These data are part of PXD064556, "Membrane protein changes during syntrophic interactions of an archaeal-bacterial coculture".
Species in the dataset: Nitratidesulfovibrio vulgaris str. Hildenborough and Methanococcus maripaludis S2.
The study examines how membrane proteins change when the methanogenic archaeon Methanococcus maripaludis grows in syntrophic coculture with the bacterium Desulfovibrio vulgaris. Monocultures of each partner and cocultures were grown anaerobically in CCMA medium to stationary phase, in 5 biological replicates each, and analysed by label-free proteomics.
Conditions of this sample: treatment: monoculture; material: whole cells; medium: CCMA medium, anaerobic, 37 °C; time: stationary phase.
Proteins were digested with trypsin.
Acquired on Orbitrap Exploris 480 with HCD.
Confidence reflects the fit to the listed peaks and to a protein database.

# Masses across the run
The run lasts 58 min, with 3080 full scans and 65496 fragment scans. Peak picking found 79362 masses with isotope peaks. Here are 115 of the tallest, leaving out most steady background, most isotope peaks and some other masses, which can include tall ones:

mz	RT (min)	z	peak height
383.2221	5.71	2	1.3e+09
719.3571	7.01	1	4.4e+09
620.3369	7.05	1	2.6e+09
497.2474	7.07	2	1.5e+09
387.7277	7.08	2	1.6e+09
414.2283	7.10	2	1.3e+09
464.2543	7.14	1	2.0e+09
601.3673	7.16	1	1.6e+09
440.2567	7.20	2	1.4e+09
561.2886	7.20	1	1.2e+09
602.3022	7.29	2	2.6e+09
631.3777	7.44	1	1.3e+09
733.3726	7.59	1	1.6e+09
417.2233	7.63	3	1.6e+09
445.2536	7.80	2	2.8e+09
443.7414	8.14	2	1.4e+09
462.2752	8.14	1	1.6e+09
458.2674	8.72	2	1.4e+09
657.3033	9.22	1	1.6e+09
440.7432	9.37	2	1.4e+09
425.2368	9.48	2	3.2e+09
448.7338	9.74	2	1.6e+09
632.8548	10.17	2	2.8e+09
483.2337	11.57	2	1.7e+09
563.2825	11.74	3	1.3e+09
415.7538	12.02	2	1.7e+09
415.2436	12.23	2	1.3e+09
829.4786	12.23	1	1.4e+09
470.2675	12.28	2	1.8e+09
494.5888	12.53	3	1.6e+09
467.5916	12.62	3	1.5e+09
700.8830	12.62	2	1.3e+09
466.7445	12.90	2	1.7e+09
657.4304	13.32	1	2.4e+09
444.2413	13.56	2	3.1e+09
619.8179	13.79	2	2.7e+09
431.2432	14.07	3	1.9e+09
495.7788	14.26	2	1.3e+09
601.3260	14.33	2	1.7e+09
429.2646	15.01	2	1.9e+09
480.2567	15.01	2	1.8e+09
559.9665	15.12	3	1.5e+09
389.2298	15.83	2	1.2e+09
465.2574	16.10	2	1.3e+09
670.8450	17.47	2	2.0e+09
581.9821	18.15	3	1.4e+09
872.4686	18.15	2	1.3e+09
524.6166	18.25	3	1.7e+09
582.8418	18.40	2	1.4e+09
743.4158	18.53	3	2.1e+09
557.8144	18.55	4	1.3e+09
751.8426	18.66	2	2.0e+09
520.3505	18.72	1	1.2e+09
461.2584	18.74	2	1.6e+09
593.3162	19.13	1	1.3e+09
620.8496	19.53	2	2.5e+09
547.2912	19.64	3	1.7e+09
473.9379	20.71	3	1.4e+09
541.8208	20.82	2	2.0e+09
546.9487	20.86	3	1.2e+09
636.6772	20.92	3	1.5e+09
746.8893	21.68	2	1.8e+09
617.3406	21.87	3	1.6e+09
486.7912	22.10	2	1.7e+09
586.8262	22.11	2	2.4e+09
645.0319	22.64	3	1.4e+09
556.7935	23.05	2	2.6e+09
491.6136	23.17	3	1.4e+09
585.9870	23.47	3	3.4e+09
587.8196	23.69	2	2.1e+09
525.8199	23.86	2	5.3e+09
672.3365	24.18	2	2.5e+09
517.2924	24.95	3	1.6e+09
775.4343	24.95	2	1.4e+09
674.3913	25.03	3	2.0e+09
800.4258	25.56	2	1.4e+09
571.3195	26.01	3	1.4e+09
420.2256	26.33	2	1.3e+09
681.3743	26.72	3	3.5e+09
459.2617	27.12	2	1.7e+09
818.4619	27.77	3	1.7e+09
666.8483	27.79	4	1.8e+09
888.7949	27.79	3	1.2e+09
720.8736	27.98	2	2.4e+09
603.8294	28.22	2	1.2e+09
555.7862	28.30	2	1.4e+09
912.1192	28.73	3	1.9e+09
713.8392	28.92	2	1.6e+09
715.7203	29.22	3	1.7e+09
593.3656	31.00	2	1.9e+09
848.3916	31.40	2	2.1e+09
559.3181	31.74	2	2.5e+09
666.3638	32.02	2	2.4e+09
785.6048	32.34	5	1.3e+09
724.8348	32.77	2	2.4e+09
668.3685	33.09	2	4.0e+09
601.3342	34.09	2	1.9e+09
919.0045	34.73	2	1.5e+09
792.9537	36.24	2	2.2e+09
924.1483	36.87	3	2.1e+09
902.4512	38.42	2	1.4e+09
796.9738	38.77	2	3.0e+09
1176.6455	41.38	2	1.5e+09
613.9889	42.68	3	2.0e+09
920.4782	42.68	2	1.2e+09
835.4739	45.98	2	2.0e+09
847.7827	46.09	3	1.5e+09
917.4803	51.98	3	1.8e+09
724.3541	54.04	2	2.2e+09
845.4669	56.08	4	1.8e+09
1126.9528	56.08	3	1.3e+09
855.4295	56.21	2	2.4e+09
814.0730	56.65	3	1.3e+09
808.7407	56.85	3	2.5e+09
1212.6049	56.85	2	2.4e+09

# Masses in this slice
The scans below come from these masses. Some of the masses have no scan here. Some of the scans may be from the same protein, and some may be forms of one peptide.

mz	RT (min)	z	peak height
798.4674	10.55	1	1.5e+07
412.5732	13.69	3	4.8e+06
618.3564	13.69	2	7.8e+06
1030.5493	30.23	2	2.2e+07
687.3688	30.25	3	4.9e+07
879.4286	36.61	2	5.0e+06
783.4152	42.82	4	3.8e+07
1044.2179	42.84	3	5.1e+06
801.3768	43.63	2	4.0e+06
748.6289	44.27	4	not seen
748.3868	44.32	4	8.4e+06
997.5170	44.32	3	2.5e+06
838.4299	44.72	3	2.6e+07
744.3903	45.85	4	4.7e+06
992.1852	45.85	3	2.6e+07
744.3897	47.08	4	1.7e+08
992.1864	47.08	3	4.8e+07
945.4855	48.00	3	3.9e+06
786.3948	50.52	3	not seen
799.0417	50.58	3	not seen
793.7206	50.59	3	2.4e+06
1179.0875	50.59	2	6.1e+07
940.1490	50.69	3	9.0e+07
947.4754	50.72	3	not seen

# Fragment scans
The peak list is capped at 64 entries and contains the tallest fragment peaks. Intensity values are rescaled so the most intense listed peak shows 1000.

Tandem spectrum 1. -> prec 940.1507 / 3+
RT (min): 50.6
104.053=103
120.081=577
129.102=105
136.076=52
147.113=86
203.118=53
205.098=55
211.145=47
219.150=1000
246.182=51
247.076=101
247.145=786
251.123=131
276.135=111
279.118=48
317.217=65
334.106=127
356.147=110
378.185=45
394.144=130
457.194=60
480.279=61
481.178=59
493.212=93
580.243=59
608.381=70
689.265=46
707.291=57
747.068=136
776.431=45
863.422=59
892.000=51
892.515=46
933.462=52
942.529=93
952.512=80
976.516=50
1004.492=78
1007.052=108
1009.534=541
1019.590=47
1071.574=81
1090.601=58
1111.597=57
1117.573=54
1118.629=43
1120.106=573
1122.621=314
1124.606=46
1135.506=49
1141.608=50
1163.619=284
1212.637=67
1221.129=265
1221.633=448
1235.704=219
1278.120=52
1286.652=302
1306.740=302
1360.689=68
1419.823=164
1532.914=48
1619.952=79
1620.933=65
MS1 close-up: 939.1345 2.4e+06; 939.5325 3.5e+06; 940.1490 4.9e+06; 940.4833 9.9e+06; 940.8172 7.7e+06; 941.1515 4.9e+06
Assigned peaks: 147.113: y1 +K | 246.182: y2 +V | 317.217: y3 +A | 480.279: y4 +Y | 608.381: y5 +K | 952.512: y8 +NTE | 1009.534: y9 +G | 1122.621: y10 +I | 1235.704: y11 +L | 1306.740: y12 +A | 1419.823: y13 +L | 1532.914: y14 +L | 1619.952: y15 +S | 892.000: y16²⁺ +Y | 942.529: y17²⁺ +T | 1007.052: y18²⁺ +E | 1071.574: y19²⁺ +E | 1120.106: y20²⁺ +P | 1163.619: y21²⁺ +S | 1221.129: y22²⁺ +D | 1286.652: y23²⁺ +M | 247.145: b2 +VF | 378.185: b3 +M | 493.212: b4 +D | 580.243: b5 +S | 129.102: y1-H2O | 1111.597: y20-NH3²⁺ | 1278.120: b23-H2O²⁺ | 219.150: a2 | 247.076: internal MD | 251.123: internal FM-CO | 279.118: internal FM | 334.106: internal MDS | 356.147: internal PEE | 394.144: internal FMD | 457.194: internal PEET | 481.178: internal FMDS | 707.291: internal PEETYS | 104.053: imm(M) | 120.081: imm(F) | 136.076: imm(Y) | 1221.633: y22²⁺ isotope
Candidates, best first:
1. VFMDSPEETYSLLALIGNTEKYAVK 99%

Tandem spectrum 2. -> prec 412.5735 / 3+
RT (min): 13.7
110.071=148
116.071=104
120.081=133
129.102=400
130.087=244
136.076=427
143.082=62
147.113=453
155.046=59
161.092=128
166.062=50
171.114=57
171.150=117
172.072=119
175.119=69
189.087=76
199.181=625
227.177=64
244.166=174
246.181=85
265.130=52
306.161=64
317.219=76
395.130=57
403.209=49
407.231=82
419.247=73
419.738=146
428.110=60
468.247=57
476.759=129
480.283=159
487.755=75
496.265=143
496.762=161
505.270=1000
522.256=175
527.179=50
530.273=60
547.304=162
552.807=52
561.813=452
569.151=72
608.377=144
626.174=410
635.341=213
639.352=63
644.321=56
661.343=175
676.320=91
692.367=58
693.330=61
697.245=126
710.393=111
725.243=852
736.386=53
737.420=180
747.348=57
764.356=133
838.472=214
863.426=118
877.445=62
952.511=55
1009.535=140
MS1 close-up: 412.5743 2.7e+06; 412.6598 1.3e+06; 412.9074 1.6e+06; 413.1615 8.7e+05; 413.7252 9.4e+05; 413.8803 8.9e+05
Compared with scan 1, the neutral mass is about 1582.73 Da lighter. Recurring here: that scan's y1, y2, y3, y4, y5, y8 and y9.
Assigned peaks: 147.113: y1 +K | 246.181: y2 +V | 317.219: y3 +A | 480.283: y4 +Y | 608.377: y5 +K | 737.420: y6 +E | 838.472: y7 +T | 419.738: y7²⁺ | 952.511: y8 +N | 476.759: y8²⁺ | 1009.535: y9 +G | 505.270: y9²⁺ | 561.813: y10²⁺ +I | 227.177: b2 +LI | 129.102: y1-H2O | 130.087: y1-NH3 | 468.247: y8-NH3²⁺ | 496.265: y9-H2O²⁺ | 496.762: y9-NH3²⁺ | 552.807: y10-H2O²⁺ | 199.181: a2 | 171.114: internal IG | 172.072: internal GN | 522.256: internal TEKY | 136.076: imm(Y)
Candidates, best first:
1. LIGNTEKYAVK 99%

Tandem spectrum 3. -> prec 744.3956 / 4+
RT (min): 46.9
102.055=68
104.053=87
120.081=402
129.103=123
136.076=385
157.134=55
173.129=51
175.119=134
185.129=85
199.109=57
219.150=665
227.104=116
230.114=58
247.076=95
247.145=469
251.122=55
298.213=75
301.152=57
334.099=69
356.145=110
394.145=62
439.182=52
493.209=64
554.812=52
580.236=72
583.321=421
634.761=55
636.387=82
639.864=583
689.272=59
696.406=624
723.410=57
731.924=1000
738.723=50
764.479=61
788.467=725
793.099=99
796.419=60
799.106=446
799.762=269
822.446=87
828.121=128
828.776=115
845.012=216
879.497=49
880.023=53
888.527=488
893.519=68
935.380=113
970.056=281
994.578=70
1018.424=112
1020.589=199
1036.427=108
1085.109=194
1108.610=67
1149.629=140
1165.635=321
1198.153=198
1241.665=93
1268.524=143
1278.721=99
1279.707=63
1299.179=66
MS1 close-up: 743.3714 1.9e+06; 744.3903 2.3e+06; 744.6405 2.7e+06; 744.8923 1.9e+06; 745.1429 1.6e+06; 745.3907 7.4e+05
Compared with scan 1, the neutral mass is about 156.12 Da heavier. Shared peaks include scan 1's b2, b4 and b5. Moved by the same mass, divided by the ion's charge: scan 1's y4 to 636.387 (y5 here), y8 to 1108.610 (y9 here), y9 to 1165.635 (y10 here), y10 to 1278.721 (y11 here), y16²⁺ to 970.056 (y17²⁺ here).
Assigned peaks: 175.119: y1 +R | 636.387: y5 | 764.479: y6 +K | 893.519: y7 +E | 994.578: y8 +T | 1108.610: y9 +N | 554.812: y9²⁺ | 1165.635: y10 +G | 583.321: y10²⁺ | 1278.721: y11 +I | 639.864: y11²⁺ | 696.406: y12²⁺ +L | 731.924: y13²⁺ +A | 788.467: y14²⁺ +L | 845.012: y15²⁺ +L | 888.527: y16²⁺ +S | 970.056: y17²⁺ +Y | 1020.589: y18²⁺ +T | 1085.109: y19²⁺ +E | 1149.629: y20²⁺ +E | 1198.153: y21²⁺ +P | 799.106: y21³⁺ | 1241.665: y22²⁺ +S | 828.121: y22³⁺ | 1299.179: y23²⁺ +D | 247.145: b2 +VF | 493.209: b4 +MD | 580.236: b5 +S | 935.380: b8 +PEE | 1036.427: b9 +T | 723.410: y13-NH3²⁺ | 880.023: y16-NH3²⁺ | 1018.424: b9-H2O | 1268.524: b11-H2O | 219.150: a2 | 157.134: internal LA-CO | 185.129: internal LA | 199.109: internal PE-CO | 227.104: internal PE | 247.076: internal MD | 298.213: internal LLA | 356.145: internal PEE | 394.145: internal FMD | 102.055: imm(E) | 104.053: imm(M) | 120.081: imm(F) | 136.076: imm(Y)
Candidates, best first:
1. VFMDSPEETYSLLALIGNTEKYAVKR 90%

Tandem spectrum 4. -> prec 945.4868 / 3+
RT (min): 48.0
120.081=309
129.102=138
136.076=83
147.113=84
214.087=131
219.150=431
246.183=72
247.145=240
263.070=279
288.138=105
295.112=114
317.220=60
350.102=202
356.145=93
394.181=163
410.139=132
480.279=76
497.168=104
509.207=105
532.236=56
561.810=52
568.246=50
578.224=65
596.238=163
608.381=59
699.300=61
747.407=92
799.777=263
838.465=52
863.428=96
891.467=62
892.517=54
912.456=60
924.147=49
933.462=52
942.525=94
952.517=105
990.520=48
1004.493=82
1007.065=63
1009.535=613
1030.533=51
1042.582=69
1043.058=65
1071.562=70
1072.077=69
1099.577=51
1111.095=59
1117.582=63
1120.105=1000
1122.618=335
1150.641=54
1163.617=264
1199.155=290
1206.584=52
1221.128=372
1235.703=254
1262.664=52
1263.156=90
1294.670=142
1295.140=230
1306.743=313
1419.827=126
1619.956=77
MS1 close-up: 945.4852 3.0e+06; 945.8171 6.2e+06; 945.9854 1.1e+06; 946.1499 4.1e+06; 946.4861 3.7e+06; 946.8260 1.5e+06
Relative to scan 1, the neutral mass is about 16.01 Da heavier. The peaks in common include that scan's y13, y15, y17²⁺, y18²⁺, y19²⁺, y20²⁺, y21²⁺ and y22²⁺. Moved by the same mass: scan 1's b5 to 596.238.
Assigned peaks: 147.113: y1 +K | 246.183: y2 +V | 317.220: y3 +A | 480.279: y4 +Y | 608.381: y5 +K | 838.465: y7 +TE | 952.517: y8 +N | 1009.535: y9 +G | 1122.618: y10 +I | 561.810: y10²⁺ | 1235.703: y11 +L | 1306.743: y12 +A | 1419.827: y13 +L | 1619.956: y15 +SL | 942.525: y17²⁺ +TY | 1007.065: y18²⁺ +E | 1071.562: y19²⁺ +E | 1120.105: y20²⁺ +P | 1163.617: y21²⁺ +S | 1221.128: y22²⁺ +D | 912.456: y24³⁺ +FM[+15.9949] | 247.145: b2 +VF | 394.181: b3 +M[+15.9949] | 509.207: b4 +D | 596.238: b5 +S | 1295.140: b23²⁺ | 129.102: y1-H2O | 1111.095: y20-H2O²⁺ | 578.224: b5-H2O | 219.150: a2 | 568.246: a5 | 924.147: p-CH4SO³⁺ | 263.070: internal M[+15.9949]D | 295.112: internal FM[+15.9949] | 350.102: internal M[+15.9949]DS | 356.145: internal PEE | 410.139: internal FM[+15.9949]D | 497.168: internal FM[+15.9949]DS | 120.081: imm(F) | 136.076: imm(Y)
Candidates, best first:
1. VFM[+15.9949]DSPEETYSLLALIGNTEKYAVK 90%

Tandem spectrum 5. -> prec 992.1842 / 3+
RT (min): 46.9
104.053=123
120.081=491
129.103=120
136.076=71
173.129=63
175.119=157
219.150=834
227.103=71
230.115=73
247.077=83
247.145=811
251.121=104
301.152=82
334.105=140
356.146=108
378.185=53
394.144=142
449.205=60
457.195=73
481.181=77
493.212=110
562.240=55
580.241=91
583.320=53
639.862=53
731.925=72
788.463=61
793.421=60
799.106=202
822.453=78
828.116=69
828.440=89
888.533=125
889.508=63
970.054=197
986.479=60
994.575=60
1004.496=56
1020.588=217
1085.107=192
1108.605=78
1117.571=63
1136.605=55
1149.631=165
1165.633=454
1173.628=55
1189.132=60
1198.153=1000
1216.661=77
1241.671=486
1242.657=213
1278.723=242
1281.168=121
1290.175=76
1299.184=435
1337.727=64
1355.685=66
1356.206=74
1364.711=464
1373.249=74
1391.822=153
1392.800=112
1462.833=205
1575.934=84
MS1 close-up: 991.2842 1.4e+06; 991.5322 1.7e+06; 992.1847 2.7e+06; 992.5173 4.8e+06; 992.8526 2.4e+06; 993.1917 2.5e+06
Same neutral mass as scan 3, at another charge and at about the same time. The peaks in common include that scan's y16²⁺, y17²⁺, y18²⁺, y19²⁺, y20²⁺, y21²⁺, y22²⁺ and y23²⁺.
Assigned peaks: 175.119: y1 +R | 994.575: y8 | 1108.605: y9 +N | 1165.633: y10 +G | 583.320: y10²⁺ | 1278.723: y11 +I | 639.862: y11²⁺ | 1391.822: y12 +L | 1462.833: y13 +A | 731.925: y13²⁺ | 1575.934: y14 +L | 788.463: y14²⁺ | 888.533: y16²⁺ +SL | 970.054: y17²⁺ +Y | 1020.588: y18²⁺ +T | 1085.107: y19²⁺ +E | 1149.631: y20²⁺ +E | 1198.153: y21²⁺ +P | 1241.671: y22²⁺ +S | 1299.184: y23²⁺ +D | 1364.711: y24²⁺ +M | 247.145: b2 +VF | 378.185: b3 +M | 493.212: b4 +D | 580.241: b5 +S | 1189.132: y21-H2O²⁺ | 1290.175: y23-H2O²⁺ | 1355.685: y24-H2O²⁺ | 1356.206: y24-NH3²⁺ | 562.240: b5-H2O | 219.150: a2 | 227.103: internal PE | 247.077: internal MD | 334.105: internal MDS | 356.146: internal PEE | 394.144: internal FMD | 457.195: internal PEET | 104.053: imm(M) | 120.081: imm(F) | 136.076: imm(Y)
Candidates, best first:
1. VFMDSPEETYSLLALIGNTEKYAVKR 99%

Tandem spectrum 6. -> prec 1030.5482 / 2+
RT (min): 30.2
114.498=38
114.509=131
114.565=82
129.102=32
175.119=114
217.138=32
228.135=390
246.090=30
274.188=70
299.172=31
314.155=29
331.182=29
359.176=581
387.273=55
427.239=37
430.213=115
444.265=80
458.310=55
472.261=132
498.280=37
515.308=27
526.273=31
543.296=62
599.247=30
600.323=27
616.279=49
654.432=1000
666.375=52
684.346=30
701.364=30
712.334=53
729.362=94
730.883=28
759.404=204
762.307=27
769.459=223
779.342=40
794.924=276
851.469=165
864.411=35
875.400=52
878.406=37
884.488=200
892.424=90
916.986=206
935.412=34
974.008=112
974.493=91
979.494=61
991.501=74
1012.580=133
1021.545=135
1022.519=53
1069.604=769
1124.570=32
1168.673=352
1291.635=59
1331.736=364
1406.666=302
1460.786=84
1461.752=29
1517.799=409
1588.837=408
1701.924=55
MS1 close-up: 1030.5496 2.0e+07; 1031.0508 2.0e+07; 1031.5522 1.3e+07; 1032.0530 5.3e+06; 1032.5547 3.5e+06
Assigned peaks: 175.119: y1 +R | 274.188: y2 +V | 387.273: y3 +I | 458.310: y4 +A | 654.432: y6 +PV | 769.459: y7 +D | 884.488: y8 +D | 1012.580: y9 +K | 1069.604: y10 +G | 1168.673: y11 +V | 1331.736: y12 +Y | 666.375: y12²⁺ | 1460.786: y13 +E | 1517.799: y14 +G | 759.404: y14²⁺ | 1588.837: y15 +A | 794.924: y15²⁺ | 1701.924: y16 +I | 851.469: y16²⁺ | 916.986: y17²⁺ +M | 974.008: y18²⁺ +N | 228.135: b2 +LN | 359.176: b3 +M | 472.261: b4 +I | 543.296: b5 +A | 600.323: b6 +G | 729.362: b7 +E | 892.424: b8 +Y | 991.501: b9 +V | 1291.635: b12 +GKD | 1406.666: b13 +D | 498.280: y9-NH3²⁺ | 526.273: b5-NH3 | 712.334: b7-NH3 | 875.400: b8-NH3 | 331.182: a3 | 444.265: a4 | 701.364: a7 | 1021.545: p-H2O²⁺ | 246.090: internal NM | 430.213: internal NMIA
Candidates, best first:
1. LNMIAGEYVGKDDPVAIVR 99%

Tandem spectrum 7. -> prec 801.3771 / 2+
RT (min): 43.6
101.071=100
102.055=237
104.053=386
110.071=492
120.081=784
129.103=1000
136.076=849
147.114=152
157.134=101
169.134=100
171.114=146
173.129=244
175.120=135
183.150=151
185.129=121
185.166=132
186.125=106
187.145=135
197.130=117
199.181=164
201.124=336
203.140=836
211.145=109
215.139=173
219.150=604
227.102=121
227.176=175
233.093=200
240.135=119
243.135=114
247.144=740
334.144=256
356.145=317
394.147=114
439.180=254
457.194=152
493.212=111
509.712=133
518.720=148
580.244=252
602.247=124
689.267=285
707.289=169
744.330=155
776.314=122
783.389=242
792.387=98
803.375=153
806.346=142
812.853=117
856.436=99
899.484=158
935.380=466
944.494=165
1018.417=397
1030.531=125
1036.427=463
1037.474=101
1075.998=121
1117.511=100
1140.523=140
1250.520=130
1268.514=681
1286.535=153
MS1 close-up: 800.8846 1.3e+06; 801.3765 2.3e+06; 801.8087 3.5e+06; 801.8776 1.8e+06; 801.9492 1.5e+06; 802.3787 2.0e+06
Relative to scan 1, the neutral mass is about 1216.69 Da lighter. Shared peaks include scan 1's b2, b4 and b5.
Assigned peaks: 203.140: y2 +LA | 247.144: b2 +VF | 493.212: b4 +MD | 580.244: b5 +S | 806.346: b7 +PE | 935.380: b8 +E | 1036.427: b9 +T | 1286.535: b11 +YS | 185.129: y2-H2O | 1018.417: b9-H2O | 1268.514: b11-H2O | 219.150: a2 | 173.129: internal SL-CO | 199.181: internal LL-CO | 201.124: internal SL | 227.102: internal PE | 227.176: internal LL | 356.145: internal PEE | 394.147: internal FMD | 457.194: internal PEET | 707.289: internal PEETYS | 102.055: imm(E) | 104.053: imm(M) | 120.081: imm(F) | 136.076: imm(Y)
Candidates, best first:
1. VFMDSPEETYSLLA 99%

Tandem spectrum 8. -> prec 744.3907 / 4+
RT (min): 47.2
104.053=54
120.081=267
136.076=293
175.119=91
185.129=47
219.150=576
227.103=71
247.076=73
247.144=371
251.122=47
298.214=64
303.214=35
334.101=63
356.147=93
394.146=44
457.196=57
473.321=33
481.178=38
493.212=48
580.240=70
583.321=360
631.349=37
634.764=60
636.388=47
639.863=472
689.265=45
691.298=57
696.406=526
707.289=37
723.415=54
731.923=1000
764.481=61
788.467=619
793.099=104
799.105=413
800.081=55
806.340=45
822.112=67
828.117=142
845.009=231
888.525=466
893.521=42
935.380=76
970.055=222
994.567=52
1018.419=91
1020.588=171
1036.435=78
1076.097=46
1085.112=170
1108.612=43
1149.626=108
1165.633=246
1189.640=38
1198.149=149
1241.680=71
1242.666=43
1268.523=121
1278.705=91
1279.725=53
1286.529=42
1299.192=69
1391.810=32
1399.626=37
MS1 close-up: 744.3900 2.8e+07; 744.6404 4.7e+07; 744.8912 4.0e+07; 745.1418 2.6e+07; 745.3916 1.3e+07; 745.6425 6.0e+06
Same neutral mass as scan 5, in a different charge state and at about the same time. Shared peaks include scan 5's y16²⁺, y17²⁺, y18²⁺, y19²⁺, y20²⁺, y21²⁺, y22²⁺ and y23²⁺.
Assigned peaks: 175.119: y1 +R | 303.214: y2 +K | 473.321: y4 +AV | 636.388: y5 +Y | 764.481: y6 +K | 893.521: y7 +E | 994.567: y8 +T | 1108.612: y9 +N | 1165.633: y10 +G | 583.321: y10²⁺ | 1278.705: y11 +I | 639.863: y11²⁺ | 1391.810: y12 +L | 696.406: y12²⁺ | 731.923: y13²⁺ +A | 788.467: y14²⁺ +L | 845.009: y15²⁺ +L | 888.525: y16²⁺ +S | 970.055: y17²⁺ +Y | 1020.588: y18²⁺ +T | 1085.112: y19²⁺ +E | 1149.626: y20²⁺ +E | 1198.149: y21²⁺ +P | 799.105: y21³⁺ | 1241.680: y22²⁺ +S | 828.117: y22³⁺ | 1299.192: y23²⁺ +D | 247.144: b2 +VF | 493.212: b4 +MD | 580.240: b5 +S | 806.340: b7 +PE | 935.380: b8 +E | 1036.435: b9 +T | 1286.529: b11 +YS | 1399.626: b12 +L | 631.349: y11-NH3²⁺ | 723.415: y13-NH3²⁺ | 1076.097: y19-H2O²⁺ | 1189.640: y21-NH3²⁺ | 1018.419: b9-H2O | 1268.523: b11-H2O | 219.150: a2 | 185.129: internal LA | 227.103: internal PE | 247.076: internal MD | 298.214: internal LLA | 356.147: internal PEE | 394.146: internal FMD | 457.196: internal PEET | 481.178: internal FMDS | 707.289: internal PEETYS | 104.053: imm(M) | 120.081: imm(F) | 136.076: imm(Y)
Candidates, best first:
1. VFMDSPEETYSLLALIGNTEKYAVKR 99%

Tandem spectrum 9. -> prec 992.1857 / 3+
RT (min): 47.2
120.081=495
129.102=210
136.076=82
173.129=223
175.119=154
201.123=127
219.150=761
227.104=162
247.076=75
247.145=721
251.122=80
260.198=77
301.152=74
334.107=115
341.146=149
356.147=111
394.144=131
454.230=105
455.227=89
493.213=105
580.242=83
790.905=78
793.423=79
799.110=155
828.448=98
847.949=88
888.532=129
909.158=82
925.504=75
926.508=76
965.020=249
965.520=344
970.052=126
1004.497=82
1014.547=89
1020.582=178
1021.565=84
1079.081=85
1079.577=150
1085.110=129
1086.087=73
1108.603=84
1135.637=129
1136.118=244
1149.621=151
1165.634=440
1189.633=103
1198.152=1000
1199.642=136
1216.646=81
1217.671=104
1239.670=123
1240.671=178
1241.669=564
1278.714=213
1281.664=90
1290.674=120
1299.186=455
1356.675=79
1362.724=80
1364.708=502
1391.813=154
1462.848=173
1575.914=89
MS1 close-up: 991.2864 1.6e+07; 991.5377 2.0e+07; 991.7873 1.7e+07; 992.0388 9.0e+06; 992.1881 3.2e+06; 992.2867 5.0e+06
The same neutral mass as scan 8, at another charge and at about the same time. The peaks in common include scan 8's y16²⁺, y17²⁺, y18²⁺, y19²⁺, y20²⁺, y21²⁺, y22²⁺ and y23²⁺.
Assigned peaks: 175.119: y1 +R | 1108.603: y9 | 1165.634: y10 +G | 1278.714: y11 +I | 1391.813: y12 +L | 1462.848: y13 +A | 1575.914: y14 +L | 888.532: y16²⁺ +SL | 970.052: y17²⁺ +Y | 1020.582: y18²⁺ +T | 1085.110: y19²⁺ +E | 1149.621: y20²⁺ +E | 1198.152: y21²⁺ +P | 1241.669: y22²⁺ +S | 1299.186: y23²⁺ +D | 1364.708: y24²⁺ +M | 247.145: b2 +VF | 493.213: b4 +MD | 580.242: b5 +S | 1189.633: y21-NH3²⁺ | 1290.674: y23-NH3²⁺ | 219.150: a2 | 173.129: internal SL-CO | 201.123: internal SL | 227.104: internal PE | 247.076: internal MD | 334.107: internal MDS | 356.147: internal PEE | 394.144: internal FMD | 120.081: imm(F) | 136.076: imm(Y)
Candidates, best first:
1. VFMDSPEETYSLLALIGNTEKYAVKR 99%

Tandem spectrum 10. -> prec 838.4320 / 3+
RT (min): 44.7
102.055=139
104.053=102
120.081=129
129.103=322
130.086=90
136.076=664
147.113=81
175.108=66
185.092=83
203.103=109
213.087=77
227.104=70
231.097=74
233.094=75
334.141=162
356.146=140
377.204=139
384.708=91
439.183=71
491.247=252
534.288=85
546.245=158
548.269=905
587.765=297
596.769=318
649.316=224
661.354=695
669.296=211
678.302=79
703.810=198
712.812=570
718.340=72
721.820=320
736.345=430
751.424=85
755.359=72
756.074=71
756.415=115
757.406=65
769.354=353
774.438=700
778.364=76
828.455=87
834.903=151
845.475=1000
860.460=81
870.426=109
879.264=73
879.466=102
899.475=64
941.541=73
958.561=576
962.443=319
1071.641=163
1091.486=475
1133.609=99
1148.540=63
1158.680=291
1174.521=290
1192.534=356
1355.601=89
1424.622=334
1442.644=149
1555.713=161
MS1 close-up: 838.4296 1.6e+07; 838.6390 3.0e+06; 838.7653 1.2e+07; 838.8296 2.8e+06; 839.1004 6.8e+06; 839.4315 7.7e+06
Assigned peaks: 147.113: y1 +K | 377.204: y3 +TE | 491.247: y4 +N | 548.269: y5 +G | 661.354: y6 +I | 774.438: y7 +L | 845.475: y8 +A | 958.561: y9 +L | 1071.641: y10 +L | 1158.680: y11 +S | 534.288: b4 | 649.316: b5 +D | 736.345: b6 +S | 962.443: b8 +PE | 1091.486: b9 +E | 546.245: b9²⁺ | 1192.534: b10 +T | 596.769: b10²⁺ | 1355.601: b11 +Y | 678.302: b11²⁺ | 721.820: b12²⁺ +S | 1555.713: b13 +L | 778.364: b13²⁺ | 834.903: b14²⁺ +L | 870.426: b15²⁺ +A | 129.103: y1-H2O | 130.086: y1-NH3 | 757.406: y7-NH3 | 828.455: y8-NH3 | 941.541: y9-NH3 | 120.081: b2-NH3²⁺ | 718.340: b6-H2O | 1174.521: b10-H2O | 587.765: b10-H2O²⁺ | 669.296: b11-H2O²⁺ | 1424.622: b12-H2O | 712.812: b12-H2O²⁺ | 769.354: b13-H2O²⁺ | 185.092: internal SP | 203.103: internal ET-CO | 213.087: internal ET-H2O | 227.104: internal PE | 231.097: internal ET | 356.146: internal PEE | 102.055: imm(E) | 104.053: imm(M) | 136.076: imm(Y)
Candidates, best first:
1. RVFMDSPEETYSLLALIGNTEK 99%

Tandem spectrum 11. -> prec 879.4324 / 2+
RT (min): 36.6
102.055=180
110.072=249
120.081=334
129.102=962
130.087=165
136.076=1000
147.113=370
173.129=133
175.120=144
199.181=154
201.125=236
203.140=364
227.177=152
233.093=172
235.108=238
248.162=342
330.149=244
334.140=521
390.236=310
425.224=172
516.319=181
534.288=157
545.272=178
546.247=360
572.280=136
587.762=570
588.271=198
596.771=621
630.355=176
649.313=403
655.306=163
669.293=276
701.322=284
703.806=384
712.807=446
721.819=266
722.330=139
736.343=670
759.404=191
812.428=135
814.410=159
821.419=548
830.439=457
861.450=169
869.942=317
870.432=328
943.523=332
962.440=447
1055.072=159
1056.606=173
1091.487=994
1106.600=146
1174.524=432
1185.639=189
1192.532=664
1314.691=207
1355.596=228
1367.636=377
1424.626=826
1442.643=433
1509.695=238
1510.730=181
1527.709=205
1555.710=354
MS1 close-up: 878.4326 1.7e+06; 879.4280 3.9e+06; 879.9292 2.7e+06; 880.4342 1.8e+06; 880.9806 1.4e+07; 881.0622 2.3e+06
Relative to scan 7, this peptide measures about 156.11 Da heavier. Recurring here: scan 7's y2. Moved by the same mass: that scan's b4 to 649.313 (b5 here), b5 to 736.343 (b6 here), b7 to 962.440 (b8 here), b8 to 1091.487 (b9 here), b9 to 1192.532 (b10 here).
Assigned peaks: 203.140: y2 +LA | 534.288: b4 | 649.313: b5 +D | 736.343: b6 +S | 962.440: b8 +PE | 1091.487: b9 +E | 546.247: b9²⁺ | 1192.532: b10 +T | 596.771: b10²⁺ | 1355.596: b11 +Y | 1442.643: b12 +S | 721.819: b12²⁺ | 1555.710: b13 +L | 1174.524: b10-H2O | 587.762: b10-H2O²⁺ | 669.293: b11-H2O²⁺ | 1424.626: b12-H2O | 712.807: b12-H2O²⁺ | 870.432: p-H2O²⁺ | 173.129: internal SL-CO | 199.181: internal LL-CO | 201.125: internal SL | 227.177: internal LL | 102.055: imm(E) | 120.081: imm(F) | 136.076: imm(Y)
Candidates, best first:
1. RVFMDSPEETYSLLA 98%

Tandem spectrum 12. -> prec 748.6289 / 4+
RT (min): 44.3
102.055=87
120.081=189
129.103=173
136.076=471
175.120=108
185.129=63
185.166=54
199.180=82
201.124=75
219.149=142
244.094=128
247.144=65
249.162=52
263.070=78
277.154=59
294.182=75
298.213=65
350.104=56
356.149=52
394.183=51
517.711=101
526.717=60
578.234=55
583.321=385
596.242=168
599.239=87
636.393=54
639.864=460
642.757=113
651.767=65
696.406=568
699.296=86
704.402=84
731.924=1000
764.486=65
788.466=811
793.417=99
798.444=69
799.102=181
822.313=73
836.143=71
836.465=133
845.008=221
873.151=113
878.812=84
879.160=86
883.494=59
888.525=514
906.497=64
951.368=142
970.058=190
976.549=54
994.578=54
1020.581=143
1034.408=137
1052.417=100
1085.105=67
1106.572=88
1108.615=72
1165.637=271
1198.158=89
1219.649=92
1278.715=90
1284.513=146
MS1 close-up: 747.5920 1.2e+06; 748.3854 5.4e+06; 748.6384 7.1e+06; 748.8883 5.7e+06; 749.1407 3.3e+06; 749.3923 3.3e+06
Assigned peaks: no assignments
Candidates, best first: not identified

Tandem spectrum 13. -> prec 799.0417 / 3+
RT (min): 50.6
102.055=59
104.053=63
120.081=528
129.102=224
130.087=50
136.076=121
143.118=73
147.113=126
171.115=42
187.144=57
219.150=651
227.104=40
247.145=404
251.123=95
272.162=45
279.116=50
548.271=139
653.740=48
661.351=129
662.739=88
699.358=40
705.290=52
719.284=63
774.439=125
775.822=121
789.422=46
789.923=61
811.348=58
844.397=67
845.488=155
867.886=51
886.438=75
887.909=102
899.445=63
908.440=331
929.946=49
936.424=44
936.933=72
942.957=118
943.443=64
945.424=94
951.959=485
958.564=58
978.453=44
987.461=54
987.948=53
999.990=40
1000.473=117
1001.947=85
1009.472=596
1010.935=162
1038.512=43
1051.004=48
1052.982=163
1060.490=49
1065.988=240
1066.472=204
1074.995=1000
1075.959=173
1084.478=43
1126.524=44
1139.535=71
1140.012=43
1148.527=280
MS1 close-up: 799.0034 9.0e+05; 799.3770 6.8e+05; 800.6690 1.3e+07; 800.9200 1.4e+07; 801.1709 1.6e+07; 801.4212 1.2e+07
Against scan 10, the neutral mass is about 118.17 Da lighter. Shared peaks include that scan's y1, y5, y6, y7, y8 and y9.
Assigned peaks: 147.113: y1 +K | 548.271: y5 | 661.351: y6 +I | 774.439: y7 +L | 845.488: y8 +A | 958.564: y9 +L | 908.440: y16²⁺ | 951.959: y17²⁺ +S | 1009.472: y18²⁺ +D | 1074.995: y19²⁺ +M | 1148.527: y20²⁺ +F | 247.145: b2 +VF | 129.102: y1-H2O | 130.087: y1-NH3 | 899.445: y16-H2O²⁺ | 942.957: y17-H2O²⁺ | 943.443: y17-NH3²⁺ | 1000.473: y18-H2O²⁺ | 1065.988: y19-H2O²⁺ | 1066.472: y19-NH3²⁺ | 1139.535: y20-H2O²⁺ | 1140.012: y20-NH3²⁺ | 219.150: a2 | 143.118: internal IG-CO | 171.115: internal IG | 227.104: internal PE | 251.123: internal FM-CO | 279.116: internal FM | 102.055: imm(E) | 104.053: imm(M) | 120.081: imm(F) | 136.076: imm(Y)
Candidates, best first:
1. VFMDSPEETYSLLALIGNTEK with a calcium ion in place of two protons (+37.947 Da) (unlocalised) 90%

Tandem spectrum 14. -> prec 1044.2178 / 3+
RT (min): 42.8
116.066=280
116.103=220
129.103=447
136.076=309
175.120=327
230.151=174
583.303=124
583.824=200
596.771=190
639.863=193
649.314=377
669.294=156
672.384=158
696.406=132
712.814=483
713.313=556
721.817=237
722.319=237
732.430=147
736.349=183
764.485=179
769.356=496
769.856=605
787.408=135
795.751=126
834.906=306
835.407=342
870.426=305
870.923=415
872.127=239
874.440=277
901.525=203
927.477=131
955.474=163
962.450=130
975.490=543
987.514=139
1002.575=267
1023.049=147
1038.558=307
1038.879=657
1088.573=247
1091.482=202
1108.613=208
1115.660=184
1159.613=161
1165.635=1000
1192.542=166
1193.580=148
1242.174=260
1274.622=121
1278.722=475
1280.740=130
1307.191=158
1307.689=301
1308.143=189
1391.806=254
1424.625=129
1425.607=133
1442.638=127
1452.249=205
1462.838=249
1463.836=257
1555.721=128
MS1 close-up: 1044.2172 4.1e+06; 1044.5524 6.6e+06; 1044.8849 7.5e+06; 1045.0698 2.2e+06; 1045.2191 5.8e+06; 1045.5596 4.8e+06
Compared with scan 3, the neutral mass is about 156.08 Da heavier. Recurring here: that scan's y1, y6, y9, y10, y11, y11²⁺ and y12²⁺. Shifted by that mass: that scan's b8 to 1091.482 (b9 here).
Assigned peaks: 175.120: y1 +R | 764.485: y6 | 1108.613: y9 +NTE | 1165.635: y10 +G | 1278.722: y11 +I | 639.863: y11²⁺ | 1391.806: y12 +L | 696.406: y12²⁺ | 1462.838: y13 +A | 649.314: b5 | 736.349: b6 +S | 962.450: b8 +PE | 1091.482: b9 +E | 1192.542: b10 +T | 596.771: b10²⁺ | 1442.638: b12 +YS | 721.817: b12²⁺ | 1555.721: b13 +L | 834.906: b14²⁺ +L | 870.426: b15²⁺ +A | 669.294: b11-H2O²⁺ | 1424.625: b12-H2O | 1425.607: b12-NH3 | 712.814: b12-H2O²⁺ | 713.313: b12-NH3²⁺ | 769.356: b13-H2O²⁺ | 769.856: b13-NH3²⁺ | 136.076: imm(Y) | 722.319: b12²⁺ isotope | 835.407: b14²⁺ isotope | 870.923: b15²⁺ isotope | 1463.836: y13 isotope
Candidates, best first:
1. RVFMDSPEETYSLLALIGNTEKYAVKR 99%

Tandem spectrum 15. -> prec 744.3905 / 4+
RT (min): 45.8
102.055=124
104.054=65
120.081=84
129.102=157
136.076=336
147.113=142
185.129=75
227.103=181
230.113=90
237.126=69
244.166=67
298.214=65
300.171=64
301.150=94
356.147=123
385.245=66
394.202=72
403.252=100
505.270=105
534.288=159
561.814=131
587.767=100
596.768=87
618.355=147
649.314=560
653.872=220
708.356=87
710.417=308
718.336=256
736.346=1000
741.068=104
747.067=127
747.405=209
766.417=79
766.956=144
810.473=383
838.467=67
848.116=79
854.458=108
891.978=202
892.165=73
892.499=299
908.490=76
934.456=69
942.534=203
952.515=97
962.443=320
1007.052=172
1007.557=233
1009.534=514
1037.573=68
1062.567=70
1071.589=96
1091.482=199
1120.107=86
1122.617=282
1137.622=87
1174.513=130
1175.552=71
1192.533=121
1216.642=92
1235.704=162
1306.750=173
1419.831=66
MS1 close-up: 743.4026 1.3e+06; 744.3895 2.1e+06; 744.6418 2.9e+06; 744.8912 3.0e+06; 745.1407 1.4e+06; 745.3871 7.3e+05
Relative to scan 14, the neutral mass is about 156.10 Da lighter. Shared peaks include scan 14's b5, b6, b8, b9, b10 and b10²⁺. Shifted by that mass, divided by the ion's charge: scan 14's y9 to 952.515 (y8 here), y10 to 1009.534 (y9 here), y11 to 1122.617 (y10 here), y11²⁺ to 561.814 (y10²⁺ here), y12 to 1235.704 (y11 here).
Assigned peaks: 147.113: y1 +K | 838.467: y7 | 952.515: y8 +N | 1009.534: y9 +G | 505.270: y9²⁺ | 1122.617: y10 +I | 561.814: y10²⁺ | 1235.704: y11 +L | 618.355: y11²⁺ | 1306.750: y12 +A | 653.872: y12²⁺ | 1419.831: y13 +L | 710.417: y13²⁺ | 766.956: y14²⁺ +L | 810.473: y15²⁺ +S | 942.534: y17²⁺ +TY | 1007.052: y18²⁺ +E | 1120.107: y20²⁺ +PE | 747.067: y20³⁺ | 403.252: b3 +RVF | 534.288: b4 +M | 649.314: b5 +D | 736.346: b6 +S | 962.443: b8 +PE | 1091.482: b9 +E | 1192.533: b10 +T | 596.768: b10²⁺ | 129.102: y1-H2O | 1062.567: y19-H2O²⁺ | 120.081: b2-NH3²⁺ | 718.336: b6-H2O | 1174.513: b10-H2O | 587.767: b10-H2O²⁺ | 708.356: a6 | 185.129: internal LA | 227.103: internal PE | 298.214: internal LLA | 356.147: internal PEE | 385.245: internal SLLA | 102.055: imm(E) | 104.054: imm(M) | 136.076: imm(Y) | 747.405: y20³⁺ isotope | 1007.557: y18²⁺ isotope
Candidates, best first:
1. RVFMDSPEETYSLLALIGNTEKYAVK 99%

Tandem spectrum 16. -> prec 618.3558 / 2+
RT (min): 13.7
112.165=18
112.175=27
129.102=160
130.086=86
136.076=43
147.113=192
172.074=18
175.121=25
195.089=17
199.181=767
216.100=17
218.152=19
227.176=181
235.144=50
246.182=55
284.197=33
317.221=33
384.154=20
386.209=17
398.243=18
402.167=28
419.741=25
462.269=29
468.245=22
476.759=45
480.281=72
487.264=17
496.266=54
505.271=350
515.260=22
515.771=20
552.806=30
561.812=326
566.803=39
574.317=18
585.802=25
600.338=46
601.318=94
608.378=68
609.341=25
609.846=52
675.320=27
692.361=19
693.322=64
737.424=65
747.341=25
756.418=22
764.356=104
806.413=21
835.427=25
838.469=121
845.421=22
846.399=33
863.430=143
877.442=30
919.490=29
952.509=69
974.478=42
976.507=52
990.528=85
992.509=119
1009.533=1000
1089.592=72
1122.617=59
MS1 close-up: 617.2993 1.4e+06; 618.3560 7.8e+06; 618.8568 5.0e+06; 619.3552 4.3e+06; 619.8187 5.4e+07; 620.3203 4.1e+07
The same neutral mass as scan 2, in a different charge state and at about the same time. Recurring here: that scan's y6, y7, y7²⁺, y8, y8²⁺, y9, y9²⁺ and y10²⁺.
Assigned peaks: 147.113: y1 +K | 246.182: y2 +V | 317.221: y3 +A | 480.281: y4 +Y | 608.378: y5 +K | 737.424: y6 +E | 838.469: y7 +T | 419.741: y7²⁺ | 952.509: y8 +N | 476.759: y8²⁺ | 1009.533: y9 +G | 505.271: y9²⁺ | 1122.617: y10 +I | 561.812: y10²⁺ | 227.176: b2 +LI | 284.197: b3 +G | 398.243: b4 +N | 919.490: b8 | 990.528: b9 +A | 1089.592: b10 +V | 129.102: y1-H2O | 130.086: y1-NH3 | 462.269: y4-H2O | 468.245: y8-NH3²⁺ | 992.509: y9-NH3 | 496.266: y9-H2O²⁺ | 552.806: y10-H2O²⁺ | 199.181: a2 | 609.846: p-NH3²⁺ | 216.100: internal NT | 136.076: imm(Y)
Candidates, best first:
1. LIGNTEKYAVK 99%

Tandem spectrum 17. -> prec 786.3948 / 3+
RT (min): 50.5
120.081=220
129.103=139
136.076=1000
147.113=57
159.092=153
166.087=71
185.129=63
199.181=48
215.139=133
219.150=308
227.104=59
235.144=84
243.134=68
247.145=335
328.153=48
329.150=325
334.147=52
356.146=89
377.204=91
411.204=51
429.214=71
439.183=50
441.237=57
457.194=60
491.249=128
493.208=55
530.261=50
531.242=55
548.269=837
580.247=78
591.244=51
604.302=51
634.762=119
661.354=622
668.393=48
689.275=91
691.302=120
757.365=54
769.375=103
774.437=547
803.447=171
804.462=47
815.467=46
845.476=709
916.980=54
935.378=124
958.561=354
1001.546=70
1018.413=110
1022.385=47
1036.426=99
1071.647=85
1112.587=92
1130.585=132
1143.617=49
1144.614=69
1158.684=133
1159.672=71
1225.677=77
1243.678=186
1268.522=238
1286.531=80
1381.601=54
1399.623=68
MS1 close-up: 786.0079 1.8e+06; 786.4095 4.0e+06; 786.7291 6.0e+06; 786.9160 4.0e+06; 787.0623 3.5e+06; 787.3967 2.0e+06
Against scan 13, this peptide measures about 37.94 Da lighter. The peaks in common include scan 13's b2, y1, y5, y6, y7, y8 and y9.
Assigned peaks: 147.113: y1 +K | 377.204: y3 +TE | 491.249: y4 +N | 548.269: y5 +G | 661.354: y6 +I | 774.437: y7 +L | 845.476: y8 +A | 958.561: y9 +L | 1071.647: y10 +L | 1158.684: y11 +S | 247.145: b2 +VF | 493.208: b4 +MD | 580.247: b5 +S | 935.378: b8 +PEE | 1036.426: b9 +T | 1286.531: b11 +YS | 1399.623: b12 +L | 129.103: y1-H2O | 530.261: y5-H2O | 531.242: y5-NH3 | 1018.413: b9-H2O | 1268.522: b11-H2O | 1381.601: b12-H2O | 219.150: a2 | 185.129: internal LA | 227.104: internal PE | 356.146: internal PEE | 457.194: internal PEET | 120.081: imm(F) | 136.076: imm(Y)
Candidates, best first:
1. VFMDSPEETYSLLALIGNTEK 99%

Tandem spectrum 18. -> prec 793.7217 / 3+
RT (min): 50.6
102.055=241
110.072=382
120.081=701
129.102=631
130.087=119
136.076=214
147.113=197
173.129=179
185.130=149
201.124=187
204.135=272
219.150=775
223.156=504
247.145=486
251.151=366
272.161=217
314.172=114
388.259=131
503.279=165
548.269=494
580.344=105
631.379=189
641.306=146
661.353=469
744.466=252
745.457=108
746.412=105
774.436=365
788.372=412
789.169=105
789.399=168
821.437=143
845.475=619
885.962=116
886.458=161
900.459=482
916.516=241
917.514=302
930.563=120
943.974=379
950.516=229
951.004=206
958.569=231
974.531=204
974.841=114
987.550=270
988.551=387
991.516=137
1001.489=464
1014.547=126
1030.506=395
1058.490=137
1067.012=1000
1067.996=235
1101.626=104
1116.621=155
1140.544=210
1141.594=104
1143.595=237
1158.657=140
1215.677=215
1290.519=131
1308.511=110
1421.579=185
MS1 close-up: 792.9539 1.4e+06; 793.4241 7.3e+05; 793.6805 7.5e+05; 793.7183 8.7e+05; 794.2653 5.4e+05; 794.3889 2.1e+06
Relative to scan 17, this peptide measures about 21.98 Da heavier. The peaks in common include scan 17's b2, y1, y5, y6, y7 and y8. Shifted by that mass: scan 17's b11 to 1308.511.
Assigned peaks: 147.113: y1 +K | 548.269: y5 | 661.353: y6 +I | 774.436: y7 +L | 845.475: y8 +A | 900.459: y16²⁺ | 943.974: y17²⁺ +S | 1001.489: y18²⁺ +D | 1067.012: y19²⁺ +M | 1140.544: y20²⁺ +F | 247.145: b2 +VF | 1308.511: b11 | 129.102: y1-H2O | 130.087: y1-NH3 | 1058.490: y19-NH3²⁺ | 219.150: a2 | 173.129: internal SL-CO | 185.130: internal LA | 201.124: internal SL | 102.055: imm(E) | 120.081: imm(F) | 136.076: imm(Y)
Candidates, best first:
1. VFMDSPEETYSLLALIGNTEK with a sodium ion in place of a proton (+21.982 Da); the site is not settled 90%

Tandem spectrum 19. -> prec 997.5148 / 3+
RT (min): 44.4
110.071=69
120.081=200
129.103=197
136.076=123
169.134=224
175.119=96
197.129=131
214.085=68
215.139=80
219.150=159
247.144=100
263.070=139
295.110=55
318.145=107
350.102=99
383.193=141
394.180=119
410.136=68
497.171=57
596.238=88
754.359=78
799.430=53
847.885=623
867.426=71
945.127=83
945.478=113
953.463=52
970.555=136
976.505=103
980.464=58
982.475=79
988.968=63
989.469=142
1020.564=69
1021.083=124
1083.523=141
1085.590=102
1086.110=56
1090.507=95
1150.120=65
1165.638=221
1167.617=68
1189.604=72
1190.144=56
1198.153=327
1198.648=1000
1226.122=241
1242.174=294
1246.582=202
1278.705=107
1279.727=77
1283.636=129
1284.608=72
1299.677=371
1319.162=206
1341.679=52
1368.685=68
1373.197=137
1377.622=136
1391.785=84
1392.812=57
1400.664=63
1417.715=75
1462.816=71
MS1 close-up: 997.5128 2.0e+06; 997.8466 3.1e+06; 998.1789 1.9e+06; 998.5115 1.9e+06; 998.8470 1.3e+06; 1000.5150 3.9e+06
Compared with scan 3, this peptide measures about 15.97 Da heavier. The peaks in common include scan 3's b2, y1, y10, y11 and y21²⁺.
Assigned peaks: 175.119: y1 +R | 1165.638: y10 | 1278.705: y11 +I | 1391.785: y12 +L | 1462.816: y13 +A | 1020.564: y18²⁺ | 1198.153: y21²⁺ +PEE | 247.144: b2 +VF | 394.180: b3 +M[+15.9949] | 596.238: b5 +DS | 219.150: a2 | 350.102: internal M[+15.9949]DS | 410.136: internal FM[+15.9949]D | 497.171: internal FM[+15.9949]DS | 120.081: imm(F) | 136.076: imm(Y)
Candidates, best first:
1. VFM[+15.9949]DSPEETYSLLALIGNTEKYAVKR 90%

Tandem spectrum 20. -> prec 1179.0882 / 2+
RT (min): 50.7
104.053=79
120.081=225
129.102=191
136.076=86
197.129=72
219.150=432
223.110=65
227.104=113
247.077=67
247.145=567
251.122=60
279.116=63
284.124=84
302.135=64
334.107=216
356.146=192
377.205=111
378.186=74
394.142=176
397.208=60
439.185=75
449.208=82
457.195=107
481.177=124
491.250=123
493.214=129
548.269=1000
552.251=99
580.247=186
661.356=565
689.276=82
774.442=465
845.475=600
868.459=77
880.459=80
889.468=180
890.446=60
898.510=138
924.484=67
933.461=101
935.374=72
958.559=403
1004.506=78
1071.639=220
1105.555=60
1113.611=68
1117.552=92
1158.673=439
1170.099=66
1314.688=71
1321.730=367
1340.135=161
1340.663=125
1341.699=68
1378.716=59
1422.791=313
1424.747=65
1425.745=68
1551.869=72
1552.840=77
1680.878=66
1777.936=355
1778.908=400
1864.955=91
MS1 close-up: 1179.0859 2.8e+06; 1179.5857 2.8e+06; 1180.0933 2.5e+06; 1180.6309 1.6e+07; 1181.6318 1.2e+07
Same neutral mass as scan 17, at another charge and at about the same time. Shared peaks include that scan's y4, y5, y6, y7, y8, y9, y10 and y11.
Assigned peaks: 377.205: y3 +TEK | 491.250: y4 +N | 548.269: y5 +G | 661.356: y6 +I | 774.442: y7 +L | 845.475: y8 +A | 958.559: y9 +L | 1071.639: y10 +L | 1158.673: y11 +S | 1321.730: y12 +Y | 1422.791: y13 +T | 1680.878: y15 +EE | 1777.936: y16 +P | 889.468: y16²⁺ | 1864.955: y17 +S | 247.145: b2 +VF | 378.186: b3 +M | 493.214: b4 +D | 580.247: b5 +S | 935.374: b8 +PEE | 129.102: y1-H2O | 880.459: y16-H2O²⁺ | 924.484: y17-NH3²⁺ | 219.150: a2 | 552.251: a5 | 227.104: internal PE | 247.077: internal MD | 251.122: internal FM-CO | 279.116: internal FM | 334.107: internal MDS | 356.146: internal PEE | 394.142: internal FMD | 457.195: internal PEET | 481.177: internal FMDS | 104.053: imm(M) | 120.081: imm(F) | 136.076: imm(Y)
Candidates, best first:
1. VFMDSPEETYSLLALIGNTEK 99%

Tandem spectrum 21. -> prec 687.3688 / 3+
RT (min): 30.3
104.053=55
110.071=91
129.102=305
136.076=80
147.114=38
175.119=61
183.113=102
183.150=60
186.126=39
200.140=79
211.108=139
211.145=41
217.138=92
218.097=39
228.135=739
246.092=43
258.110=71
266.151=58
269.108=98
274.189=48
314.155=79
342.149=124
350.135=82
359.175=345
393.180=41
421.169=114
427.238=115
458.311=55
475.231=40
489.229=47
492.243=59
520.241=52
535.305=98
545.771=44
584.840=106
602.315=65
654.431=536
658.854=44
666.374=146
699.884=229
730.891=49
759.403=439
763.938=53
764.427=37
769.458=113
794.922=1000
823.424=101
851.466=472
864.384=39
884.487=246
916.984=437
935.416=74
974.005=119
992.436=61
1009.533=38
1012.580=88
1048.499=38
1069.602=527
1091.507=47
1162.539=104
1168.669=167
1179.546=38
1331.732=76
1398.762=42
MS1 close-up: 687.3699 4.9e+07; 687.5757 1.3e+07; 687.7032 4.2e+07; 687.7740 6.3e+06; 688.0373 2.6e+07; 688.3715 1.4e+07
The same neutral mass as scan 6, at another charge and at about the same time. The peaks in common include scan 6's y11, y12, y12²⁺, y14²⁺, y15²⁺, y16²⁺, y17²⁺ and y18²⁺.
Assigned peaks: 175.119: y1 +R | 274.189: y2 +V | 458.311: y4 +AI | 654.431: y6 +PV | 769.458: y7 +D | 884.487: y8 +D | 1012.580: y9 +K | 1069.602: y10 +G | 535.305: y10²⁺ | 1168.669: y11 +V | 584.840: y11²⁺ | 1331.732: y12 +Y | 666.374: y12²⁺ | 730.891: y13²⁺ +E | 759.403: y14²⁺ +G | 794.922: y15²⁺ +A | 851.466: y16²⁺ +I | 916.984: y17²⁺ +M | 974.005: y18²⁺ +N | 228.135: b2 +LN | 359.175: b3 +M | 211.108: b2-NH3 | 342.149: b3-NH3 | 200.140: a2 | 186.126: internal GK | 218.097: internal NM-CO | 246.092: internal NM | 258.110: internal AGE | 350.135: internal GEY | 421.169: internal AGEY | 104.053: imm(M) | 136.076: imm(Y)
Candidates, best first:
1. LNMIAGEYVGKDDPVAIVR 99%

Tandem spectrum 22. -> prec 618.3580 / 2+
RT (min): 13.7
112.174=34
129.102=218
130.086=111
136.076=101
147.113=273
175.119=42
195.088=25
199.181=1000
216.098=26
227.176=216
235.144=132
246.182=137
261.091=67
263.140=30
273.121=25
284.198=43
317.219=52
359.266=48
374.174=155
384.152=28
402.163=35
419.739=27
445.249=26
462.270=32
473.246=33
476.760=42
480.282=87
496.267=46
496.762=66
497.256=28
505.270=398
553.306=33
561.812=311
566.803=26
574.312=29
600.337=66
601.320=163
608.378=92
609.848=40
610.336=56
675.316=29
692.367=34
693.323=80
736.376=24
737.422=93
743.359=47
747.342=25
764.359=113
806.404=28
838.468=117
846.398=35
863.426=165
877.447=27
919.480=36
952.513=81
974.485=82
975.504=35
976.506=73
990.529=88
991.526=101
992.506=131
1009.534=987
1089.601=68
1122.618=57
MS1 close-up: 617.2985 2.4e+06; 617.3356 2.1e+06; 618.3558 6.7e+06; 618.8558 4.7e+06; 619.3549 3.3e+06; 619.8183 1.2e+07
Same neutral mass as scan 2, at another charge and at about the same time. The peaks in common include scan 2's y6, y7, y7²⁺, y8, y8²⁺, y9, y9²⁺ and y10²⁺.
Assigned peaks: 147.113: y1 +K | 246.182: y2 +V | 317.219: y3 +A | 480.282: y4 +Y | 608.378: y5 +K | 737.422: y6 +E | 838.468: y7 +T | 419.739: y7²⁺ | 952.513: y8 +N | 476.760: y8²⁺ | 1009.534: y9 +G | 505.270: y9²⁺ | 1122.618: y10 +I | 561.812: y10²⁺ | 227.176: b2 +LI | 284.198: b3 +G | 990.529: b9 | 1089.601: b10 +V | 129.102: y1-H2O | 130.086: y1-NH3 | 462.270: y4-H2O | 991.526: y9-H2O | 992.506: y9-NH3 | 496.267: y9-H2O²⁺ | 496.762: y9-NH3²⁺ | 199.181: a2 | 216.098: internal NT | 273.121: internal GNT | 402.163: internal GNTE | 136.076: imm(Y)
Candidates, best first:
1. LIGNTEKYAVK 99%

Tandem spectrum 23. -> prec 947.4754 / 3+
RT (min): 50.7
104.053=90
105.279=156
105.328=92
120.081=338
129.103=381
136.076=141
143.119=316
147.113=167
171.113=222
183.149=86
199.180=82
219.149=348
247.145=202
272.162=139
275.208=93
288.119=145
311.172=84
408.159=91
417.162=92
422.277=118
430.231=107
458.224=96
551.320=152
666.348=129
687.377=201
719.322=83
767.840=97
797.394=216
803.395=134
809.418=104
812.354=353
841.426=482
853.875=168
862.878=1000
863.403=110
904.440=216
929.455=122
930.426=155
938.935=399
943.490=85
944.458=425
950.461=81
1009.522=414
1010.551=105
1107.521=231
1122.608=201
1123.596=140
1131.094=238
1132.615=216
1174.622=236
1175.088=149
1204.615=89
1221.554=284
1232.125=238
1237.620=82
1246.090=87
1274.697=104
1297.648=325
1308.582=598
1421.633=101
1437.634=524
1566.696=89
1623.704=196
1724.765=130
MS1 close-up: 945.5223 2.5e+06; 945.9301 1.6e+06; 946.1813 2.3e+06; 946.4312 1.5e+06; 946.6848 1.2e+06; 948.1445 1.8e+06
Assigned peaks: 147.113: y1 +K | 1009.522: y9 | 1122.608: y10 +I | 1131.094: y20²⁺ | 1174.622: y21²⁺ +S | 1232.125: y22²⁺ +D | 1297.648: y23²⁺ +M | 247.145: b2 +VF | 129.103: y1-H2O | 219.149: a2 | 104.053: imm(M) | 120.081: imm(F) | 136.076: imm(Y)
Candidates, best first:
1. VFMDSPEETYSLLALIGNTEKYAVK with a sodium ion in place of a proton (+21.982 Da) (unlocalised) 40%

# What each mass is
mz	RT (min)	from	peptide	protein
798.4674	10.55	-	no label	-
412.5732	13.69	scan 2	LIGNTEKYAVK	fbp
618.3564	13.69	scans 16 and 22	LIGNTEKYAVK	fbp
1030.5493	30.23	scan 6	LNMIAGEYVGKDDPVAIVR	fbp
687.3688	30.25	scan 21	LNMIAGEYVGKDDPVAIVR	fbp
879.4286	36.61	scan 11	RVFMDSPEETYSLLA	fbp
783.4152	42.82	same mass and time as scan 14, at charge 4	RVFMDSPEETYSLLALIGNTEKYAVKR	fbp
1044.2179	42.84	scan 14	RVFMDSPEETYSLLALIGNTEKYAVKR	fbp
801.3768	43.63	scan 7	VFMDSPEETYSLLA	fbp
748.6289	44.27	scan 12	no label	-
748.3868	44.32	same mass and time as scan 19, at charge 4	VFM[+15.9949]DSPEETYSLLALIGNTEKYAVKR	fbp
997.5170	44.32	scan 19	VFM[+15.9949]DSPEETYSLLALIGNTEKYAVKR	fbp
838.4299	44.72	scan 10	RVFMDSPEETYSLLALIGNTEK	fbp
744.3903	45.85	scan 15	RVFMDSPEETYSLLALIGNTEKYAVK	fbp
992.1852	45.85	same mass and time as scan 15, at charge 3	RVFMDSPEETYSLLALIGNTEKYAVK	fbp
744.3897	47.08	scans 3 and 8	VFMDSPEETYSLLALIGNTEKYAVKR	fbp
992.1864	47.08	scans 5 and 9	VFMDSPEETYSLLALIGNTEKYAVKR	fbp
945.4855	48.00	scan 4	VFM[+15.9949]DSPEETYSLLALIGNTEKYAVK	fbp
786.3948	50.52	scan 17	VFMDSPEETYSLLALIGNTEK	fbp
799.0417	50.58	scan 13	VFMDSPEETYSLLALIGNTEK with a calcium ion in place of two protons (+37.947 Da) (unlocalised)	fbp
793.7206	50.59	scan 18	VFMDSPEETYSLLALIGNTEK plus a sodium ion in place of a proton (+21.982 Da), site not determined	fbp
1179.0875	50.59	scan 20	VFMDSPEETYSLLALIGNTEK	fbp
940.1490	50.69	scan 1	VFMDSPEETYSLLALIGNTEKYAVK	fbp
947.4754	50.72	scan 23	VFMDSPEETYSLLALIGNTEKYAVK with a sodium ion in place of a proton (+21.982 Da); the site is not settled (only a guess)	fbp, if the peptide is right

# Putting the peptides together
- Scans 1, 2, 3, 4, 5, 6, 7, 8, 9, 10, 11, 13, 14, 15, 16, 17, 18, 19, 20, 21 and 22: 10 peptides of Fructose-1,6-bisphosphate aldolase/phosphatase (fbp, Q6M0F4). These scans cover residues 178-204 and 222-240 of its 383 residues. Scan 23 may belong here too.